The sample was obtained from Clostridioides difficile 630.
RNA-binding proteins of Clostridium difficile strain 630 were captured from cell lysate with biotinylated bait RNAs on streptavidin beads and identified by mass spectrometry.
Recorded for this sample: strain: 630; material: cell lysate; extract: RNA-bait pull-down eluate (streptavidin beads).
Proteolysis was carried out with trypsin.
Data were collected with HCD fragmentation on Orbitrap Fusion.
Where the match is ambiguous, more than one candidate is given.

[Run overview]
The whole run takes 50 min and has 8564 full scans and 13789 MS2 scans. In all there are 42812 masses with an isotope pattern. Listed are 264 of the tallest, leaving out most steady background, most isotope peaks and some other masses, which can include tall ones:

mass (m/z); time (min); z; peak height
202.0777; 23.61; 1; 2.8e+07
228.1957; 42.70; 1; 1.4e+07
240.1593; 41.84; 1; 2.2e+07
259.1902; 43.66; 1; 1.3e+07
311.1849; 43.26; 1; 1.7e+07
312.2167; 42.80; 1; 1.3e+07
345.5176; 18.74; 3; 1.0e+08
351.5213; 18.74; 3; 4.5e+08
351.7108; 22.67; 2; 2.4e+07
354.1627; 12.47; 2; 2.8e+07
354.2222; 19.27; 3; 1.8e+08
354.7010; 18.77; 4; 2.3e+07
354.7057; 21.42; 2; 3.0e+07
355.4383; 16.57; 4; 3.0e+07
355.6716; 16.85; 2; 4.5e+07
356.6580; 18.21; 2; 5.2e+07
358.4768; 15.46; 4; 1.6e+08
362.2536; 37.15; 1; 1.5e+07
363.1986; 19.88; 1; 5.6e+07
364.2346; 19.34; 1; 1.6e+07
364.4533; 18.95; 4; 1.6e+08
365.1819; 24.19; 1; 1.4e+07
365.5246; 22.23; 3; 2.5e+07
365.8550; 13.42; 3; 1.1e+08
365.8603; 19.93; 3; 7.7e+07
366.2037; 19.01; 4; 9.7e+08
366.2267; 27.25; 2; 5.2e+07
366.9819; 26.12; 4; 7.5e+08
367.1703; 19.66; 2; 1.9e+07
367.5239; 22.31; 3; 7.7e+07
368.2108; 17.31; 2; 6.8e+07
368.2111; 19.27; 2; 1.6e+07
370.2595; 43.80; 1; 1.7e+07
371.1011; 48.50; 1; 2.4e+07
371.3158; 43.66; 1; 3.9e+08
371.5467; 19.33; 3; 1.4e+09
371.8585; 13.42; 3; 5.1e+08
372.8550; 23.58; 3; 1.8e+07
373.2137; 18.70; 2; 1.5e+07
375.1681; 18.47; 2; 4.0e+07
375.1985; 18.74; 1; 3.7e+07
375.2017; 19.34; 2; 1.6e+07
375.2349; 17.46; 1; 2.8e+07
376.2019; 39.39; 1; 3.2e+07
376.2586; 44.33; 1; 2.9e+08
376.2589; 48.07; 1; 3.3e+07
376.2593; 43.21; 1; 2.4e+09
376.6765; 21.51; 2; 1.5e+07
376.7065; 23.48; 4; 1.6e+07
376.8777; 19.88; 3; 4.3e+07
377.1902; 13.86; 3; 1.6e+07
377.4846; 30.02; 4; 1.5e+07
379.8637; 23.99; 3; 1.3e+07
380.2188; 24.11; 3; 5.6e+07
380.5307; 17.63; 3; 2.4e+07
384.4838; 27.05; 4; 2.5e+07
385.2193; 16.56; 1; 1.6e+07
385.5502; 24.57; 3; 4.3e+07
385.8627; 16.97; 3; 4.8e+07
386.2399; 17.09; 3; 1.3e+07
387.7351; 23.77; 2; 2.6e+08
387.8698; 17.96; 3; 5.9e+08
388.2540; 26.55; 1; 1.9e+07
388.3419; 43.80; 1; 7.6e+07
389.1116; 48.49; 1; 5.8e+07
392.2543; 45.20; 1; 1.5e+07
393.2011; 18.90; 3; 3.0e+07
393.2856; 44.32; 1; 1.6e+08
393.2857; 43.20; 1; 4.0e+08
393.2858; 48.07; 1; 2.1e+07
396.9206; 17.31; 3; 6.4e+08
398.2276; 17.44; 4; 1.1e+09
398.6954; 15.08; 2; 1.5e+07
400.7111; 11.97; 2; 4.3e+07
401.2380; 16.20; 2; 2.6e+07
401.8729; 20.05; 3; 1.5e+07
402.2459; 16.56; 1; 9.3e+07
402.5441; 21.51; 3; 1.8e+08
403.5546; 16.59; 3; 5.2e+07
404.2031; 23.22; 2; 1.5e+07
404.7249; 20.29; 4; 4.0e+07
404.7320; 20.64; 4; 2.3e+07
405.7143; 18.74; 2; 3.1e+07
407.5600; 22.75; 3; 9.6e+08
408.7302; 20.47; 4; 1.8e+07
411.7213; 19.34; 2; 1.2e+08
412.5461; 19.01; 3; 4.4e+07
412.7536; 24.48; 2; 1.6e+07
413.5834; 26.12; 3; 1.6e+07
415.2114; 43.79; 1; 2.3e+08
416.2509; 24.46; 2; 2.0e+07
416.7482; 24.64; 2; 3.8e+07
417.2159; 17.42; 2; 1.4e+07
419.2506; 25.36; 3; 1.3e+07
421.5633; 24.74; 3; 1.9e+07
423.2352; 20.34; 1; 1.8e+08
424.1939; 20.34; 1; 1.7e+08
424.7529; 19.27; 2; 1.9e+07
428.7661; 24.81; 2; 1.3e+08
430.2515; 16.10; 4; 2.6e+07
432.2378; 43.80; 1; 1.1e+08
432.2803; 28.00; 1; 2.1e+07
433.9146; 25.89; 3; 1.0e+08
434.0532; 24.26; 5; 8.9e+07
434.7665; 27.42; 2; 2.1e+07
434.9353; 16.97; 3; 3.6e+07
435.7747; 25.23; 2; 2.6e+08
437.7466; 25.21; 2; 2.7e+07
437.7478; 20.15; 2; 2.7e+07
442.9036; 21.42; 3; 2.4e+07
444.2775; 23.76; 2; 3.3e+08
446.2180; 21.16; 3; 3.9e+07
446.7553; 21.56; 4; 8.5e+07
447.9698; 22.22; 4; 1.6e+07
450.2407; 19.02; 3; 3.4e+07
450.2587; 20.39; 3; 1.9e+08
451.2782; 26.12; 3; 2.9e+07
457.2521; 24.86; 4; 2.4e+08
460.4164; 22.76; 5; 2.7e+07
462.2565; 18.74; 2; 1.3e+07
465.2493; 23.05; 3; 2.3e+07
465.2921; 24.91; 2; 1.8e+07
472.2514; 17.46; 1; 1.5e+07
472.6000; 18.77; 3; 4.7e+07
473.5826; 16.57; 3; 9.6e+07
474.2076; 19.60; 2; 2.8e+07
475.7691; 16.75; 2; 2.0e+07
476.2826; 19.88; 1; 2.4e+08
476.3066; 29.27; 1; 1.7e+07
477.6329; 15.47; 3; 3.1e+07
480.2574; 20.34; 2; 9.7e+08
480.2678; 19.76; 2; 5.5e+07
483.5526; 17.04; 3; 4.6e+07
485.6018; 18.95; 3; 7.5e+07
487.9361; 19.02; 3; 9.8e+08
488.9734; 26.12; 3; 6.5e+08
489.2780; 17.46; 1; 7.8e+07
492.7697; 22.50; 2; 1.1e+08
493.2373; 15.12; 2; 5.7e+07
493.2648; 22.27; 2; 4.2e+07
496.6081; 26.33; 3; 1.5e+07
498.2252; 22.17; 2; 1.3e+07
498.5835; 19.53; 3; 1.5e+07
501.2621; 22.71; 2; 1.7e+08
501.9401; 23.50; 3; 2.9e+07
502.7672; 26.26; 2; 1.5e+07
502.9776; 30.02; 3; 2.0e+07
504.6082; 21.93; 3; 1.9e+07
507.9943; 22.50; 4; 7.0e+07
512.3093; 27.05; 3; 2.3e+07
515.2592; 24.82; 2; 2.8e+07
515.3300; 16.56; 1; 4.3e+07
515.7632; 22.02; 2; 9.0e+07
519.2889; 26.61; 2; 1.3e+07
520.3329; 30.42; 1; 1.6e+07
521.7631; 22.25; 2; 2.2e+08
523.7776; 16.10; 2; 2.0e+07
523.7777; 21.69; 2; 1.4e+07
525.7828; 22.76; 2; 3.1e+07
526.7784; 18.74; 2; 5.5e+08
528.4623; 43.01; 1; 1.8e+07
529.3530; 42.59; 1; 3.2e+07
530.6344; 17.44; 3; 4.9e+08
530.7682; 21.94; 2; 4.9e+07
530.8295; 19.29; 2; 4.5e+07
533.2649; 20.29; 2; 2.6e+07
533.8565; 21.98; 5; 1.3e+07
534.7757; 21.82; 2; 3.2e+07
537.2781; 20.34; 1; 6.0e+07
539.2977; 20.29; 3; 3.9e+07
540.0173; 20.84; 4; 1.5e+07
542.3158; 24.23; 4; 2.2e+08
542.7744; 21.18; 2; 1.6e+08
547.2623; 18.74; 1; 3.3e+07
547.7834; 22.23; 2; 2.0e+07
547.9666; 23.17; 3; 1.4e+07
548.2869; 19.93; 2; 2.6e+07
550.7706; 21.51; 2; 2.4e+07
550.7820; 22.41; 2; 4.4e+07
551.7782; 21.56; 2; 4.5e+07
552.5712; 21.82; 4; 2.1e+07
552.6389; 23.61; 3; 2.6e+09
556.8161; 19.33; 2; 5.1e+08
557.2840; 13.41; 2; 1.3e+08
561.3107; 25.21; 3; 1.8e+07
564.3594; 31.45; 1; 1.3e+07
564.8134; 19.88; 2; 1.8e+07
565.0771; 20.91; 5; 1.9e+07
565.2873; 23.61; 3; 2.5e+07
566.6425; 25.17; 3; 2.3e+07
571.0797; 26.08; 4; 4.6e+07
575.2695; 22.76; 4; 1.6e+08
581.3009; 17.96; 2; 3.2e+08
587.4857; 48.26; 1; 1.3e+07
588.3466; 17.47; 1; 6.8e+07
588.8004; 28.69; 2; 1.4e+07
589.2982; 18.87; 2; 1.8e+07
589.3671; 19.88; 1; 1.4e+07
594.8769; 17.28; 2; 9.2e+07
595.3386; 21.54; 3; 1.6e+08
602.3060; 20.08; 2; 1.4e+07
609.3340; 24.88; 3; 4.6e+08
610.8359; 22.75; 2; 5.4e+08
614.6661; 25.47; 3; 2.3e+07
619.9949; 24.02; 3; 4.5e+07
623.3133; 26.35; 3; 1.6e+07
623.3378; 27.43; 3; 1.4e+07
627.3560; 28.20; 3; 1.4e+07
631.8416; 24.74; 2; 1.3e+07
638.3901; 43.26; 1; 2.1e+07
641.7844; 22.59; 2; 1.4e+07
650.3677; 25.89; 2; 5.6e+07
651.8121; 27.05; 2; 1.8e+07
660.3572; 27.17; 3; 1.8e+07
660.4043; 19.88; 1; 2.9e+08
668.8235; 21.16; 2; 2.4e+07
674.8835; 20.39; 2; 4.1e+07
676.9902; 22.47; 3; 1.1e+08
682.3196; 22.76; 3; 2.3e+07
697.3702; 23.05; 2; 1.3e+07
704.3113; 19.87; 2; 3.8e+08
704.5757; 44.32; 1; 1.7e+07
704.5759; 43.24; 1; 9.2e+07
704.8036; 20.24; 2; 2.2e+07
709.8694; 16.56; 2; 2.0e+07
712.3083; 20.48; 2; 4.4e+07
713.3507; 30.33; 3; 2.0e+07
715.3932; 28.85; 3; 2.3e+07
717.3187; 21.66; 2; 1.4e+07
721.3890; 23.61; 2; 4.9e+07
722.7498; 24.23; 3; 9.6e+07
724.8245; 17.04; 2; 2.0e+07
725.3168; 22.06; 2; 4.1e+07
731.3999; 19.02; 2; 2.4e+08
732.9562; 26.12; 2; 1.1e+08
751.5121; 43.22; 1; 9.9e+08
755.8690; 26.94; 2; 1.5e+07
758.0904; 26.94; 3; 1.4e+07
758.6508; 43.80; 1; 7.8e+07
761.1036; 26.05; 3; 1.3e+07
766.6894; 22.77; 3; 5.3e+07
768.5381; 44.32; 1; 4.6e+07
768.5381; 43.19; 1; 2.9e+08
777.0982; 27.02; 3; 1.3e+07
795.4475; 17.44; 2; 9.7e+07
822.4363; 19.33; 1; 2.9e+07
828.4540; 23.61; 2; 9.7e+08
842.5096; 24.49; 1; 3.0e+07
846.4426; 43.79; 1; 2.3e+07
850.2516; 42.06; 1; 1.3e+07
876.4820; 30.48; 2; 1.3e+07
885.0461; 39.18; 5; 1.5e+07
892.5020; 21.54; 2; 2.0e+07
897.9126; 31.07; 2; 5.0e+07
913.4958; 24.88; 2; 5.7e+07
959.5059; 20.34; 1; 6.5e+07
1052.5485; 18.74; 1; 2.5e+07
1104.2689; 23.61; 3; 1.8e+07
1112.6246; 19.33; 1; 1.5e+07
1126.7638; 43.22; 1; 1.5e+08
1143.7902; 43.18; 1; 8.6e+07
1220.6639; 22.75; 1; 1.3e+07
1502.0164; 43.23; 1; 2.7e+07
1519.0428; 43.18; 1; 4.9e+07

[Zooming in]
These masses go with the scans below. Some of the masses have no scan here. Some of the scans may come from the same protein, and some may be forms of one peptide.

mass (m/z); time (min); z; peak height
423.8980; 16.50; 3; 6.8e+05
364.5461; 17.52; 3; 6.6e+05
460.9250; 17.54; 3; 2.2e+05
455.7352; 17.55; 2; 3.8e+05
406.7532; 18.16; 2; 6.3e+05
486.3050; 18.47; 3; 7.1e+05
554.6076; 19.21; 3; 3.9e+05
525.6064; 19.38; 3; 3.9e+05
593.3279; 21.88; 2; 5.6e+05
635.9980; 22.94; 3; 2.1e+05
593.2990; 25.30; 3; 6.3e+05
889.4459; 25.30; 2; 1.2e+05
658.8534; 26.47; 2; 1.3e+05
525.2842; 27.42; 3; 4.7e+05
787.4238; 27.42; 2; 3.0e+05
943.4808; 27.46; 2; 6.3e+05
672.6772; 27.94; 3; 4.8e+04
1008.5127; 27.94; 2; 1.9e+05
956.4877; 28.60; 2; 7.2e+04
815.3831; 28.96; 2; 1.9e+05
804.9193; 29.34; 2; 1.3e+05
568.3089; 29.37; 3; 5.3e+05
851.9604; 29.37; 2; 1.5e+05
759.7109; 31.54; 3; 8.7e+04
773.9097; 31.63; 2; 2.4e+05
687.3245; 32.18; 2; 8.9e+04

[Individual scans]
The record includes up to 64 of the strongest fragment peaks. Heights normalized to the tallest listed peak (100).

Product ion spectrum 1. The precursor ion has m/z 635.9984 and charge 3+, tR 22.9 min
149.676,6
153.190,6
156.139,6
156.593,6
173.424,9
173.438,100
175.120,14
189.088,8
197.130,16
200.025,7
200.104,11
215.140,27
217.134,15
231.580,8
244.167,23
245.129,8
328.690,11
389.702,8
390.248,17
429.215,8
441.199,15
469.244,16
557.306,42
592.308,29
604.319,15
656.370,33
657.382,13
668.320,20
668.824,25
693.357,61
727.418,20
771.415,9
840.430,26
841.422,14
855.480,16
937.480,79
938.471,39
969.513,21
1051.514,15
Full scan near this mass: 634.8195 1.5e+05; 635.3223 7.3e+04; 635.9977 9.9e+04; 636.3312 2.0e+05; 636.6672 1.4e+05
Possible identities:
1. KNSNIVAQNPFTSDSKR	99%
Fragment annotation: 175.120 = y1+, 189.088 = internal-TS, 200.104 = internal-AQ, 217.134 = internal-PF-CO, 245.129 = internal-PF, 328.690 = b6++, 390.248 = y3+, 429.215 = internal-NSNI, 469.244 = y8++, 557.306 = b5+, 592.308 = y5+, 656.370 = b6+, 693.357 = y6+, 727.418 = b7+, 840.430 = y7+, 855.480 = b8+, 937.480 = y8+, 969.513 = b9+, 1051.514 = y9+

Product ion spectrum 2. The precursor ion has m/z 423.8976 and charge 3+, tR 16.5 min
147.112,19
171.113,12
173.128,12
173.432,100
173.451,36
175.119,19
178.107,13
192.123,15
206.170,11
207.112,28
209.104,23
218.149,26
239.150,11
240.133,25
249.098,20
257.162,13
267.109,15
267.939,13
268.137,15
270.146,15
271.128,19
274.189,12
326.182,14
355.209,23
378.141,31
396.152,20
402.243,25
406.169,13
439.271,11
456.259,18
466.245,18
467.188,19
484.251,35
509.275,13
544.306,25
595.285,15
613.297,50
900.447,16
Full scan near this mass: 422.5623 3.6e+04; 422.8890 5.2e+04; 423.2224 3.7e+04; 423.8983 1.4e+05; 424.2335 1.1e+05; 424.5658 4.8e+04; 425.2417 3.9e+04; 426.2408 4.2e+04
Possible identities:
1. KQISSLEEHAK	99%
Fragment annotation: 147.112 = y1+, 178.107 = y3++, 218.149 = y2+, 239.150 = b2-H2O+, 240.133 = b2-NH3+, 257.162 = b2+, 355.209 = y3+, 378.141 = internal-EEH-H2O, 396.152 = internal-EEH, 439.271 = b4-H2O+, 466.245 = y4-H2O+, 467.188 = internal-EEHA, 484.251 = y4+, 544.306 = b5+, 595.285 = y5-H2O+, 613.297 = y5+, 900.447 = y8+

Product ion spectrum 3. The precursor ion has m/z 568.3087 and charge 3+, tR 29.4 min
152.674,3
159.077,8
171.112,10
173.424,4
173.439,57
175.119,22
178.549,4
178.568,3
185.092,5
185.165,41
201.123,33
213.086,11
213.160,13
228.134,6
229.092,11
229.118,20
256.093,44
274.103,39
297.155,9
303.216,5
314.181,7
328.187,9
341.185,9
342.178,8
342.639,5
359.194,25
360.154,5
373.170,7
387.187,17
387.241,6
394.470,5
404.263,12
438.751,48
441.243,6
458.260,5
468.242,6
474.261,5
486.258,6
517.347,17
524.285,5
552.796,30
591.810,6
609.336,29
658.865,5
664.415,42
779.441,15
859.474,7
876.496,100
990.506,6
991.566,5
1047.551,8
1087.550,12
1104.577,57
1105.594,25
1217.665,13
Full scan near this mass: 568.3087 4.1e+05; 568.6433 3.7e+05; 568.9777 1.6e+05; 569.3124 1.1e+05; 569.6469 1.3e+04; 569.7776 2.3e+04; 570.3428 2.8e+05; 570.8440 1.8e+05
Possible identities:
1. GTDIVLGGNPDFLTKR	99%
Fragment annotation: 159.077 = b2+, 171.112 = internal-LG, 175.119 = y1+, 185.092 = internal-PD-CO, 185.165 = internal-IV-CO, 201.123 = internal-DI-CO, 213.086 = internal-PD, 213.160 = internal-IV, 228.134 = internal-LGG, 229.092 = internal-GGN, 229.118 = internal-DI, 256.093 = b3-H2O+, 274.103 = b3+, 303.216 = y2+, 328.187 = internal-DIV, 342.178 = internal-LGGN, 359.194 = a4+, 360.154 = internal-PDF, 387.187 = b4+, 387.241 = y3-NH3+, 404.263 = y3+, 438.751 = y7++, 458.260 = a5+, 468.242 = b5-H2O+, 486.258 = b5+, 517.347 = y4+, 524.285 = y9++, 552.796 = y10++, 609.336 = y11++, 658.865 = y12++, 664.415 = y5+, 779.441 = y6+, 859.474 = y7-NH3+, 876.496 = y7+, 1047.551 = y9+, 1087.550 = y10-NH3+, 1104.577 = y10+, 1217.665 = y11+

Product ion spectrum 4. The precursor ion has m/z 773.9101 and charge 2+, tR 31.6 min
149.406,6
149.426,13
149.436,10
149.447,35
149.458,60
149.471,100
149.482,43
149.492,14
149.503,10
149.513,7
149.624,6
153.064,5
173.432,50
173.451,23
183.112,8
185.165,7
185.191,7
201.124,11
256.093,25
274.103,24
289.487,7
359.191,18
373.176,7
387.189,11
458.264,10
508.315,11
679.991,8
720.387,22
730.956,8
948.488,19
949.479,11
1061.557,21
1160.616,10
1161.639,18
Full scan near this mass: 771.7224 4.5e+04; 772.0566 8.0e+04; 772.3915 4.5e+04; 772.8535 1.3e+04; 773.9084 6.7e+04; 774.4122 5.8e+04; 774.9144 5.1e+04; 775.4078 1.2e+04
Against scan 3, this peptide measures about 156.10 Da lighter. The peaks in common include scan 3's b3+ and b4+. Moved by the same mass: scan 3's y5+ to 508.315 (y4+ here), y7+ to 720.387 (y6+ here), y10+ to 948.488 (y9+ here), y11+ to 1061.557 (y10+ here).
Possible identities:
1. GTDIVLGGNPDFLTK	90%
Fragment annotation: 256.093 = b3-H2O+, 274.103 = b3+, 359.191 = a4+, 387.189 = b4+, 508.315 = y4+, 720.387 = y6+, 948.488 = y9+, 1061.557 = y10+, 1160.616 = y11+

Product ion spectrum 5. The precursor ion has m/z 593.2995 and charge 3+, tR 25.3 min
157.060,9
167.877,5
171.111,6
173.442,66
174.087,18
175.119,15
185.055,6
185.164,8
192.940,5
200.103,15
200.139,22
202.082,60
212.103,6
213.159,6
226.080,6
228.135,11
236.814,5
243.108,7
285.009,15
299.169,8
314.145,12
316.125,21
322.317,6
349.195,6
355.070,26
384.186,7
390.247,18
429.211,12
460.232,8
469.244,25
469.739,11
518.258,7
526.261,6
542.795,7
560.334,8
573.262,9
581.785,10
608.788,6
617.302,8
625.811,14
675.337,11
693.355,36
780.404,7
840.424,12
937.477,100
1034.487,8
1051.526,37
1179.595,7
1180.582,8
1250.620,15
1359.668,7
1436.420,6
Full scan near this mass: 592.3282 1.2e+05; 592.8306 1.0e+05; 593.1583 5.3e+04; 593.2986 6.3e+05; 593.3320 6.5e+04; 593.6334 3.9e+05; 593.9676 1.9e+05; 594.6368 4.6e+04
Relative to scan 1, this peptide measures about 128.10 Da lighter. The peaks in common include scan 1's y1+, y3+, y6+, y7+, y8+, y8++ and y9+. Shifted by that mass: scan 1's b5+ to 429.211 (b4+ here).
Possible identities:
1. NSNIVAQNPFTSDSKR	99%
Fragment annotation: 171.111 = internal-VA, 174.087 = a2+, 175.119 = y1+, 185.055 = b2-NH3+, 185.164 = internal-IV-CO, 200.103 = internal-AQ, 200.139 = internal-NI-CO, 202.082 = b2+, 212.103 = internal-NP, 213.159 = internal-IV, 228.135 = internal-NI, 243.108 = internal-QN, 314.145 = internal-AQN, 316.125 = b3+, 390.247 = y3+, 429.211 = b4+, 460.232 = y8-H2O++, 469.244 = y8++, 526.261 = y9++, 581.785 = y10-NH3++, 617.302 = y11-NH3++, 625.811 = y11++, 675.337 = y12++, 693.355 = y6+, 780.404 = y14-NH3++, 840.424 = y7+, 937.477 = y8+, 1034.487 = y9-NH3+, 1051.526 = y9+, 1179.595 = y10+, 1250.620 = y11+

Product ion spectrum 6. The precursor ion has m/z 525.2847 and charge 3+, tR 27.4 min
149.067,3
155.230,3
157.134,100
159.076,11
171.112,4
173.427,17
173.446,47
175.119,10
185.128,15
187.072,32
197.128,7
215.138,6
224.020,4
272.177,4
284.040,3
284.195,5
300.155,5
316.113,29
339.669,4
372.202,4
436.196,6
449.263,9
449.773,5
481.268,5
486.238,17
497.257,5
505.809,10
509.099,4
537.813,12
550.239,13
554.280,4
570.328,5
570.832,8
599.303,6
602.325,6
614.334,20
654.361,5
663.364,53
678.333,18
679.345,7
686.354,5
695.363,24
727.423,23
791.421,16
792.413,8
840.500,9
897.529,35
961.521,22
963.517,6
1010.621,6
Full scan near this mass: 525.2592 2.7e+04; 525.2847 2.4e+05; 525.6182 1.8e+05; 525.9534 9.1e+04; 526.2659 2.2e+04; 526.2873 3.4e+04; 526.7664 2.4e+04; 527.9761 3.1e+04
Possible identities:
1. AIGEELGLLKNNM(ox)R	99%
Fragment annotation: 157.134 = a2+, 175.119 = y1+, 185.128 = b2+, 284.195 = internal-LGL, 300.155 = internal-IGE, 316.113 = internal-GEE, 339.669 = y5++, 372.202 = y3-CH4SO+, 436.196 = y3+, 449.263 = y8-CH4SO++, 481.268 = y8++, 486.238 = y4-CH4SO+, 505.809 = y9-CH4SO++, 537.813 = y9++, 550.239 = y4+, 570.328 = y10-CH4SO++, 602.325 = y10++, 614.334 = y5-CH4SO+, 663.364 = y12-CH4SO++, 678.333 = y5+, 686.354 = y12-H2O++, 695.363 = y12++, 727.423 = y6-CH4SO+, 791.421 = y6+, 840.500 = y7-CH4SO+, 897.529 = y8-CH4SO+, 961.521 = y8+

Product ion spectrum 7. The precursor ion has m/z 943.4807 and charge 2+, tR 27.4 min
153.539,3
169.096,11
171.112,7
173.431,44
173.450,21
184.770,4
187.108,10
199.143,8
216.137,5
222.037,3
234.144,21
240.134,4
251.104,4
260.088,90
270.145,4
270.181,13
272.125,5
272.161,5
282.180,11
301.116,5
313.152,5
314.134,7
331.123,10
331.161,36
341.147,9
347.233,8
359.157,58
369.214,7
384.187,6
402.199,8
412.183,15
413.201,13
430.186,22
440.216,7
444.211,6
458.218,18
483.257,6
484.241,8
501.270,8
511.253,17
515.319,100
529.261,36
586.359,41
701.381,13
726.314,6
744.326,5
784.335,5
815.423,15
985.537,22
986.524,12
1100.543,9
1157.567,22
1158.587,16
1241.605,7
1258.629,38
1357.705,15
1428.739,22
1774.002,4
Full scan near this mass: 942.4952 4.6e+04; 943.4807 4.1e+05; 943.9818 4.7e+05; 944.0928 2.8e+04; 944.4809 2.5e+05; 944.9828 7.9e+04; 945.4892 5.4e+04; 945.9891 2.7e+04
Possible identities:
1. SGDVVAVTGDGINDAPALSK	99%
Fragment annotation: 169.096 = internal-AP, 171.112 = internal-VA, 199.143 = internal-VV, 216.137 = y2-H2O+, 234.144 = y2+, 240.134 = internal-APA, 260.088 = b3+, 270.181 = internal-VVA, 272.125 = internal-GDV, 272.161 = internal-AVT, 282.180 = internal-PAL, 301.116 = internal-NDA, 331.123 = internal-TGDG, 331.161 = a4+, 341.147 = b4-H2O+, 347.233 = y3+, 359.157 = b4+, 369.214 = internal-PALS, 440.216 = b5-H2O+, 458.218 = b5+, 501.270 = a6+, 511.253 = b6-H2O+, 515.319 = y5+, 529.261 = b6+, 586.359 = y6+, 701.381 = y7+, 815.423 = y8+, 985.537 = y10+, 1100.543 = y11+, 1157.567 = y12+, 1241.605 = y13-NH3+, 1258.629 = y13+, 1357.705 = y14+, 1428.739 = y15+

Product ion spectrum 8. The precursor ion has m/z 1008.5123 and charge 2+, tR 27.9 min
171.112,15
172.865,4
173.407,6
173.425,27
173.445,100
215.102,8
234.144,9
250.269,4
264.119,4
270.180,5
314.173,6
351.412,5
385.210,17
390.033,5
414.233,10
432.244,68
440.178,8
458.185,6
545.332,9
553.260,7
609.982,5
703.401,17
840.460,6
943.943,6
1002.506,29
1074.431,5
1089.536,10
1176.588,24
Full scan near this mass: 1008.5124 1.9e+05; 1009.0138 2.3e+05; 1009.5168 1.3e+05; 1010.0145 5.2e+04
Possible identities:
1. AVVDVENLSSPSDGTLPTSK	99%
Fragment annotation: 171.112 = b2+, 215.102 = internal-VD, 234.144 = y2+, 270.180 = b3+, 314.173 = internal-VVD, 385.210 = b4+, 414.233 = y4-H2O+, 432.244 = y4+, 458.185 = internal-DVEN, 545.332 = y5+, 703.401 = y7+, 1002.506 = y10+, 1089.536 = y11+, 1176.588 = y12+

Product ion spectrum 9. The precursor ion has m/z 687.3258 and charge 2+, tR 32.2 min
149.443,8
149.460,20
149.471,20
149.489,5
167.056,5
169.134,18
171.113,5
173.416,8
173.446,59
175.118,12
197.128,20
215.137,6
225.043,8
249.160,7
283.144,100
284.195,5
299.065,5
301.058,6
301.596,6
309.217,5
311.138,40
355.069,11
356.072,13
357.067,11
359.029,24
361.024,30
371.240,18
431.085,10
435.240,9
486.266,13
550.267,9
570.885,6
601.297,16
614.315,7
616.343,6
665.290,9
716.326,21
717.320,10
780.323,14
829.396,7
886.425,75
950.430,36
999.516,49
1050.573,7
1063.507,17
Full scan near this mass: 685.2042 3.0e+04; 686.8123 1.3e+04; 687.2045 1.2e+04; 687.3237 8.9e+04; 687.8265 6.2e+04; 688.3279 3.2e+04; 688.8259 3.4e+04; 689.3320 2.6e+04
Possible identities:
1. FYIGLDDDLM(ox)R	99%
Fragment annotation: 175.118 = y1+, 283.144 = a2+, 284.195 = internal-IGL, 311.138 = b2+, 371.240 = y3-CH4SO+, 435.240 = y3+, 486.266 = y4-CH4SO+, 550.267 = y4+, 601.297 = y5-CH4SO+, 665.290 = y5+, 716.326 = y6-CH4SO+, 780.323 = y6+, 886.425 = y8-CH4SO+, 950.430 = y8+, 999.516 = y9-CH4SO+, 1063.507 = y9+

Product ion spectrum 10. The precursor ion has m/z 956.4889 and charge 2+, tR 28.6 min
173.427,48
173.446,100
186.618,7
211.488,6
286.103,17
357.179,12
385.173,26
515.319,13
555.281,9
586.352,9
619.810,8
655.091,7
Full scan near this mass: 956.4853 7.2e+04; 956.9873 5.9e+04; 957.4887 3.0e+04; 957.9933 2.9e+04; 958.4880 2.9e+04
Possible identities:
1. (+26)-SGDVVAVTGDGINDAPALSK	40%
2. none of these	60%
Fragment annotation: 286.103 = b3+, 357.179 = a4+, 385.173 = b4+, 515.319 = y5+, 555.281 = b6+, 586.352 = y6+

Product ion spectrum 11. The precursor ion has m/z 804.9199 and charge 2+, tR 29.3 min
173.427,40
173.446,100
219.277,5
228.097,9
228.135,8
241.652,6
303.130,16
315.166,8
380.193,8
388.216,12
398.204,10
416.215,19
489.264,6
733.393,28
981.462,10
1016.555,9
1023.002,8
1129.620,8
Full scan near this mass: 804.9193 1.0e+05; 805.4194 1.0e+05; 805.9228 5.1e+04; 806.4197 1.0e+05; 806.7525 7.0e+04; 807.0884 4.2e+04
Possible identities:
1. TSGGIIVTM(ox)PFVNEK	90%
Fragment annotation: 228.097 = b3-H2O+, 228.135 = internal-GGI, 303.130 = b4+, 315.166 = internal-SGGI, 388.216 = a5+, 398.204 = b5-H2O+, 416.215 = b5+, 489.264 = y4+, 733.393 = y6+, 981.462 = y8+, 1129.620 = y10-CH4SO+

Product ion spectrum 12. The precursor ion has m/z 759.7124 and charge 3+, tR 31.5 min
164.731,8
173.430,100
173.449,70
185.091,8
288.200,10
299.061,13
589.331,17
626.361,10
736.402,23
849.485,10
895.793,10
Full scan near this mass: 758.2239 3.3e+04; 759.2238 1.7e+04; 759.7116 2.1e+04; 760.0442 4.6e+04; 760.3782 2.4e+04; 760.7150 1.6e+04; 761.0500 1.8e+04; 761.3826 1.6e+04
Possible identities:
1. QSKNPNM(ox)PTGDIEIFATELR	60%
2. none of these	40%
Fragment annotation: 288.200 = y2+, 589.331 = y5+, 736.402 = y6+, 849.485 = y7+

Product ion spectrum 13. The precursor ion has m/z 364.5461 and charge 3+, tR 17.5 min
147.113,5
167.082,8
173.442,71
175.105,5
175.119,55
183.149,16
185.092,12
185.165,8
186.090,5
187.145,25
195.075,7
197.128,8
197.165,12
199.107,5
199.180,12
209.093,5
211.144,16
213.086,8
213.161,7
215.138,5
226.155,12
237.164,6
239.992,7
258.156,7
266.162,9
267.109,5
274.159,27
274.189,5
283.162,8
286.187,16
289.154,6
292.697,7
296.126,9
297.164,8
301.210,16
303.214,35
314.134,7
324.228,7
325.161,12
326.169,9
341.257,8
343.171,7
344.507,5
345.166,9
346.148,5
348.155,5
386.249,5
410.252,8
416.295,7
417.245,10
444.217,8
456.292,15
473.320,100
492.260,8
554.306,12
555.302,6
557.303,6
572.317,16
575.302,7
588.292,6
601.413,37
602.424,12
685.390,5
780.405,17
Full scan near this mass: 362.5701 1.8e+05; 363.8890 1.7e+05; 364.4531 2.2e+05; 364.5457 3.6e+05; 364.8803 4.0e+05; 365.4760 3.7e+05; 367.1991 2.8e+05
Possible identities:
1. M(ox)ETLKGLKR	85%
2. none of these	15%
Fragment annotation: 175.119 = y1+, 213.086 = b2-CH4SO+, 237.164 = y4++, 286.187 = y2-NH3+, 292.697 = y5-NH3++, 301.210 = y5++, 303.214 = y2+, 314.134 = b3-CH4SO+, 416.295 = y3+, 456.292 = y4-NH3+, 473.320 = y4+, 601.413 = y5+

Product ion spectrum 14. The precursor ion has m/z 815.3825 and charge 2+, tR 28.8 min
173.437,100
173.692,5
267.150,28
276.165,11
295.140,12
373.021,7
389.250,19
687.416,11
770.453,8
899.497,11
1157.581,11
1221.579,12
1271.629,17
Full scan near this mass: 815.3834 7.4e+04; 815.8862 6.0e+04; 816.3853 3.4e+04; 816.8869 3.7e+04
Possible identities:
1. FFNEEEM(ox)NAILTR	90%
Fragment annotation: 267.150 = a2+, 276.165 = y2+, 295.140 = b2+, 389.250 = y3+, 687.416 = y6+, 770.453 = y7-CH4SO+, 899.497 = y8-CH4SO+, 1157.581 = y10-CH4SO+, 1221.579 = y10+

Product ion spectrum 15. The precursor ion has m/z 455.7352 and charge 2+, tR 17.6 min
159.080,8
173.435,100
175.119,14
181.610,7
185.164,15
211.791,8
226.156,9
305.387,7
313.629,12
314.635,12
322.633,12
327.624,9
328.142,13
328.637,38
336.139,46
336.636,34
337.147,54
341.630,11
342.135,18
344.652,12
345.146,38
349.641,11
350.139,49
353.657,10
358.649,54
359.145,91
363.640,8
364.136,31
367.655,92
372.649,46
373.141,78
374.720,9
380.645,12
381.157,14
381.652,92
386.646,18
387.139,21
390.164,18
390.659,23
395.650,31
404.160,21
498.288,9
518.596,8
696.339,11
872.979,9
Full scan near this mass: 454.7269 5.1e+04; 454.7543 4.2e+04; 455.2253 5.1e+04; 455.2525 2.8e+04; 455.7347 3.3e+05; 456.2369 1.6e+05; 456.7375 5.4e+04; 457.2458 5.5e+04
Possible identities: no confident match

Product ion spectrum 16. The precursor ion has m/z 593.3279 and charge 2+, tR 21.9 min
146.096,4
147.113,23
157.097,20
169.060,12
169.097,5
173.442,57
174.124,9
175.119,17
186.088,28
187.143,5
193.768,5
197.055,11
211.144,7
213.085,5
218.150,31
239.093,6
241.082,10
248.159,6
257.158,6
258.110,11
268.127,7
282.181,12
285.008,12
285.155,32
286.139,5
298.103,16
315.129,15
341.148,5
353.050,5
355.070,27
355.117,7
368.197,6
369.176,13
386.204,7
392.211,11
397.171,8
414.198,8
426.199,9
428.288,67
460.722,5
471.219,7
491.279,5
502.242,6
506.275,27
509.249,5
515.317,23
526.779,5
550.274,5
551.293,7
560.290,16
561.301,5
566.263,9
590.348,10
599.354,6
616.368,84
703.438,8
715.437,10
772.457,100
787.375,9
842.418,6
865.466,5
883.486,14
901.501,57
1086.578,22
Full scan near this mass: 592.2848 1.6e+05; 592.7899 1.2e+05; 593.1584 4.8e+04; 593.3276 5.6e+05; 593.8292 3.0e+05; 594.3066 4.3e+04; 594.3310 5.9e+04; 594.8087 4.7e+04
Possible identities:
1. VGQEGVTSPIAK	99%
Fragment annotation: 147.113 = y1+, 157.097 = b2+, 186.088 = internal-GQ, 211.144 = internal-PI, 218.150 = y2+, 257.158 = a3+, 258.110 = internal-QE, 268.127 = b3-NH3+, 282.181 = internal-PIA, 285.155 = b3+, 286.139 = internal-EGV, 315.129 = internal-GQE, 386.204 = a4+, 397.171 = b4-NH3+, 414.198 = b4+, 428.288 = y4+, 471.219 = b5+, 506.275 = y10-H2O++, 515.317 = y5+, 616.368 = y6+, 715.437 = y7+, 772.457 = y8+, 883.486 = y9-H2O+, 901.501 = y9+, 1086.578 = y11+

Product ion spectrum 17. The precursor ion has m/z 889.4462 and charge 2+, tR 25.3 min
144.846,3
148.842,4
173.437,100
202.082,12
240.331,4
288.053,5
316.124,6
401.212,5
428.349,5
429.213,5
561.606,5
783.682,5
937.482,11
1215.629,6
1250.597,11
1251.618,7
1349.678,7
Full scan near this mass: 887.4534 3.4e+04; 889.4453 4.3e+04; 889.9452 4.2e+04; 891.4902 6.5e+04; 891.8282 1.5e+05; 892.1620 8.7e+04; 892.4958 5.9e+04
Same neutral mass as scan 5, at another charge and at about the same time. The peaks in common include scan 5's b2+, b3+, b4+, y8+ and y11+.
Possible identities:
1. NSNIVAQNPFTSDSKR	90%
Fragment annotation: 202.082 = b2+, 316.124 = b3+, 401.212 = a4+, 429.213 = b4+, 937.482 = y8+, 1250.597 = y11+, 1349.678 = y12+

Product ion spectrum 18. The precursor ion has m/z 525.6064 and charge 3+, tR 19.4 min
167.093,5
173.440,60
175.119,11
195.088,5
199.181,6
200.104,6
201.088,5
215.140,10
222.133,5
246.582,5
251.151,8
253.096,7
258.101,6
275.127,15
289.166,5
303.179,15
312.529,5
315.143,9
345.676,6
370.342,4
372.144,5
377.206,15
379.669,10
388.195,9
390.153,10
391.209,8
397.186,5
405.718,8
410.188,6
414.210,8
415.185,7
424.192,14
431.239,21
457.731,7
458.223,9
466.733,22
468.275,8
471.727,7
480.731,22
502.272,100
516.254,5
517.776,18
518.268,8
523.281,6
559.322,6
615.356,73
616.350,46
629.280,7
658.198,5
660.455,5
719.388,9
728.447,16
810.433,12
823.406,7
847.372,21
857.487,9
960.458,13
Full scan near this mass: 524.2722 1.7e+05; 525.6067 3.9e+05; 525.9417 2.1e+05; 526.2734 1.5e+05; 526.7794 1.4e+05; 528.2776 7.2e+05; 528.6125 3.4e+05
Possible identities:
1. HHDKEAEIIAQAGR	99%
Fragment annotation: 175.119 = y1+, 200.104 = internal-AQ, 201.088 = internal-EA, 253.096 = internal-HD, 275.127 = b2+, 303.179 = y3+, 315.143 = b5-H2O++, 372.144 = b3-H2O+, 390.153 = b3+, 414.210 = y4-NH3+, 415.185 = b7-H2O++, 424.192 = b7++, 431.239 = y4+, 458.223 = internal-KEAE, 471.727 = b8-H2O++, 480.731 = b8++, 502.272 = y5+, 615.356 = y6+, 629.280 = b5-H2O+, 719.388 = y13++, 728.447 = y7+, 847.372 = b7+, 857.487 = y8+, 960.458 = b8+

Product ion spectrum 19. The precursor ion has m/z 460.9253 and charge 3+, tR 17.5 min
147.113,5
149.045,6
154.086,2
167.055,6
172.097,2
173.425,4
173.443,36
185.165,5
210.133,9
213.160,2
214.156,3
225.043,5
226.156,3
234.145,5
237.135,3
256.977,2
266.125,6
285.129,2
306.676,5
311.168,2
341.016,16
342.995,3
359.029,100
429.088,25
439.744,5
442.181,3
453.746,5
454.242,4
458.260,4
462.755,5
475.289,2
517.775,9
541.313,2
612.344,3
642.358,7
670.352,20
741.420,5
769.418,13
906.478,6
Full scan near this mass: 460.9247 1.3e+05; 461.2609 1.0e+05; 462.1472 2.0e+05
Possible identities:
1. VLRDGEVHQISK	99%
Fragment annotation: 147.113 = y1+, 185.165 = a2+, 213.160 = b2+, 234.145 = y2+, 306.676 = y5++, 453.746 = b8++, 458.260 = y4-NH3+, 475.289 = y4+, 517.775 = b9++, 541.313 = b5+, 612.344 = y5+, 642.358 = a6+, 670.352 = b6+, 769.418 = b7+, 906.478 = b8+

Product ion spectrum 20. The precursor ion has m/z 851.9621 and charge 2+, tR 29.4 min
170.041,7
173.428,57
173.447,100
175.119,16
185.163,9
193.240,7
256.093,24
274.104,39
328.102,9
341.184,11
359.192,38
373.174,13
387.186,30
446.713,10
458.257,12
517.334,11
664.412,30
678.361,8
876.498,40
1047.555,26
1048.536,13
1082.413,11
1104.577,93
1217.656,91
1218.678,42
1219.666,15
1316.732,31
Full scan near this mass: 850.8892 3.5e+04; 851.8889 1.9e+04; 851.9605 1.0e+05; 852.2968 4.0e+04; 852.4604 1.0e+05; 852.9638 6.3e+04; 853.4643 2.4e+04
The same neutral mass as scan 3, in a different charge state and at about the same time. The peaks in common include scan 3's b3+, b4+, y1+, y5+, y7+, y9+, y10+ and y11+.
Possible identities:
1. GTDIVLGGNPDFLTKR	99%
Fragment annotation: 175.119 = y1+, 256.093 = b3-H2O+, 274.104 = b3+, 359.192 = a4+, 387.186 = b4+, 664.412 = y5+, 876.498 = y7+, 1047.555 = y9+, 1104.577 = y10+, 1217.656 = y11+, 1316.732 = y12+

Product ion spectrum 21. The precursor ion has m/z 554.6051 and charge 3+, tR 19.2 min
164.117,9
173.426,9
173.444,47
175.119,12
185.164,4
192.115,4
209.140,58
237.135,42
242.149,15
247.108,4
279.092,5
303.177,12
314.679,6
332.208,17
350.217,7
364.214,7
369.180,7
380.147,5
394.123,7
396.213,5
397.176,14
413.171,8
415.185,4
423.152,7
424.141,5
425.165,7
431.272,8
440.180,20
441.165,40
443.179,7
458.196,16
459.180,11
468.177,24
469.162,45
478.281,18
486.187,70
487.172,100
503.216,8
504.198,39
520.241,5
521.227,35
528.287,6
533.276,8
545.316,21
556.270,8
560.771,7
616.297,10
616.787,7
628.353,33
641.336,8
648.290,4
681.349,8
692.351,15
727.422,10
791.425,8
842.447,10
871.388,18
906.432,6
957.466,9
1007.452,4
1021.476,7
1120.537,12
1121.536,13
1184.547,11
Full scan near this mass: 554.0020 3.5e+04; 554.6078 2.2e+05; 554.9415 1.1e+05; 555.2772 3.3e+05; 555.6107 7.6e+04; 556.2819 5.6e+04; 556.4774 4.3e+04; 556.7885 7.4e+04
Possible identities:
1. HVLQYDDVM(ox)NKQR	99%
Fragment annotation: 175.119 = y1+, 209.140 = a2+, 237.135 = b2+, 303.177 = y2+, 332.208 = b3-H2O+, 350.217 = b3+, 364.214 = y6-CH4SO++, 394.123 = internal-YDD, 396.213 = y6++, 431.272 = y3+, 478.281 = b4+, 520.241 = internal-LQYD, 528.287 = y4-NH3+, 533.276 = precursor-CH4SO+++, 545.316 = y4+, 628.353 = y5-CH4SO+, 641.336 = b5+, 648.290 = y10-NH3++, 692.351 = y5+, 727.422 = y6-CH4SO+, 791.425 = y6+, 842.447 = y7-CH4SO+, 871.388 = b7+, 906.432 = y7+, 1021.476 = y8+, 1120.537 = y9-CH4SO+, 1121.536 = y9-CH4SO+ isotope, 1184.547 = y9+

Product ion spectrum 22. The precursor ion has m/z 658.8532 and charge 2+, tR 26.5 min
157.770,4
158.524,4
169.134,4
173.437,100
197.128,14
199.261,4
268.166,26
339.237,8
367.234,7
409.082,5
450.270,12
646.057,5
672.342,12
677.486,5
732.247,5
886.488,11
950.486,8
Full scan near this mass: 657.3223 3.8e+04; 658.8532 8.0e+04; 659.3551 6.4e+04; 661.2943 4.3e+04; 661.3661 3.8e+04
Possible identities:
1. (+26)-LGAVTIATNM(ox)AGR	40%
2. none of these	60%
Fragment annotation: 169.134 = a2+, 197.128 = b2+, 268.166 = b3+, 339.237 = a4+, 367.234 = b4+, 450.270 = b5-H2O+, 672.342 = y7-CH4SO+, 950.486 = y9+

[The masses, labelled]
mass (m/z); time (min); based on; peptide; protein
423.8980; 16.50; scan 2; KQISSLEEHAK; aspS
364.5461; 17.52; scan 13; M(ox)ETLKGLKR; aspS
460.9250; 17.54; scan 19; VLRDGEVHQISK; P-type Ca(2+) transporter (Q186J2)
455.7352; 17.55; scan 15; not assigned; -
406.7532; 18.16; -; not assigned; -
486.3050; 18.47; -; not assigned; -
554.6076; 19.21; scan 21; HVLQYDDVM(ox)NKQR; secA1
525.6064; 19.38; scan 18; HHDKEAEIIAQAGR; secA1
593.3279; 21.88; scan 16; VGQEGVTSPIAK; aspS
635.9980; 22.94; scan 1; KNSNIVAQNPFTSDSKR; P-type Ca(2+) transporter (Q186J2)
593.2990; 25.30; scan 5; NSNIVAQNPFTSDSKR; P-type Ca(2+) transporter (Q186J2)
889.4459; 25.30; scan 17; NSNIVAQNPFTSDSKR; P-type Ca(2+) transporter (Q186J2)
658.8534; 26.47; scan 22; (+26)-LGAVTIATNM(ox)AGR (only a guess); secA1, if the peptide is right
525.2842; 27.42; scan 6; AIGEELGLLKNNM(ox)R; P-type Ca(2+) transporter (Q186J2)
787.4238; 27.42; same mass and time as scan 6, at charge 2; AIGEELGLLKNNM(ox)R; P-type Ca(2+) transporter (Q186J2)
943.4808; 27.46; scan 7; SGDVVAVTGDGINDAPALSK; P-type Ca(2+) transporter (Q186J2)
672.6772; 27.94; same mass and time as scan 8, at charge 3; AVVDVENLSSPSDGTLPTSK; secA1
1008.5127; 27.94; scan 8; AVVDVENLSSPSDGTLPTSK; secA1
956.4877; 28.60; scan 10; (+26)-SGDVVAVTGDGINDAPALSK (only a guess); P-type Ca(2+) transporter (Q186J2), if the peptide is right
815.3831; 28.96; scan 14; FFNEEEM(ox)NAILTR; aspS
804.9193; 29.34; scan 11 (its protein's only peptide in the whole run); TSGGIIVTM(ox)PFVNEK; prdC (rests on one peptide)
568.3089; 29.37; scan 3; GTDIVLGGNPDFLTKR; secA1
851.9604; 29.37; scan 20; GTDIVLGGNPDFLTKR; secA1
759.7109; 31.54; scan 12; QSKNPNM(ox)PTGDIEIFATELR (uncertain); aspS, if the peptide is right
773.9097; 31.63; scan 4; GTDIVLGGNPDFLTK; secA1
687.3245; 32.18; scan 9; FYIGLDDDLM(ox)R; secA1

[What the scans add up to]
- Scans 1, 5, 6, 7, 17 and 19: 5 peptides of P-type Ca(2+) transporter (CD630_16370, Q186J2). These scans cover residues 125-136, 441-457, 593-606 and 649-668 of its 919 residues. Scan 10 may belong here too.
- Scans 2, 13, 14 and 16: 4 peptides of Aspartate--tRNA ligase (aspS, Q183H4). These scans cover residues 1-9, 341-351 and 363-387 of its 595 residues. Scan 12 may belong here too.
- Scans 3, 4, 8, 9, 18, 20 and 21: 6 peptides of Protein translocase subunit SecA 1 (secA1, Q18CN0). These scans cover residues 462-475, 489-504, 597-607, 655-667 and 844-863 of its 891 residues. Scan 22 may belong here too.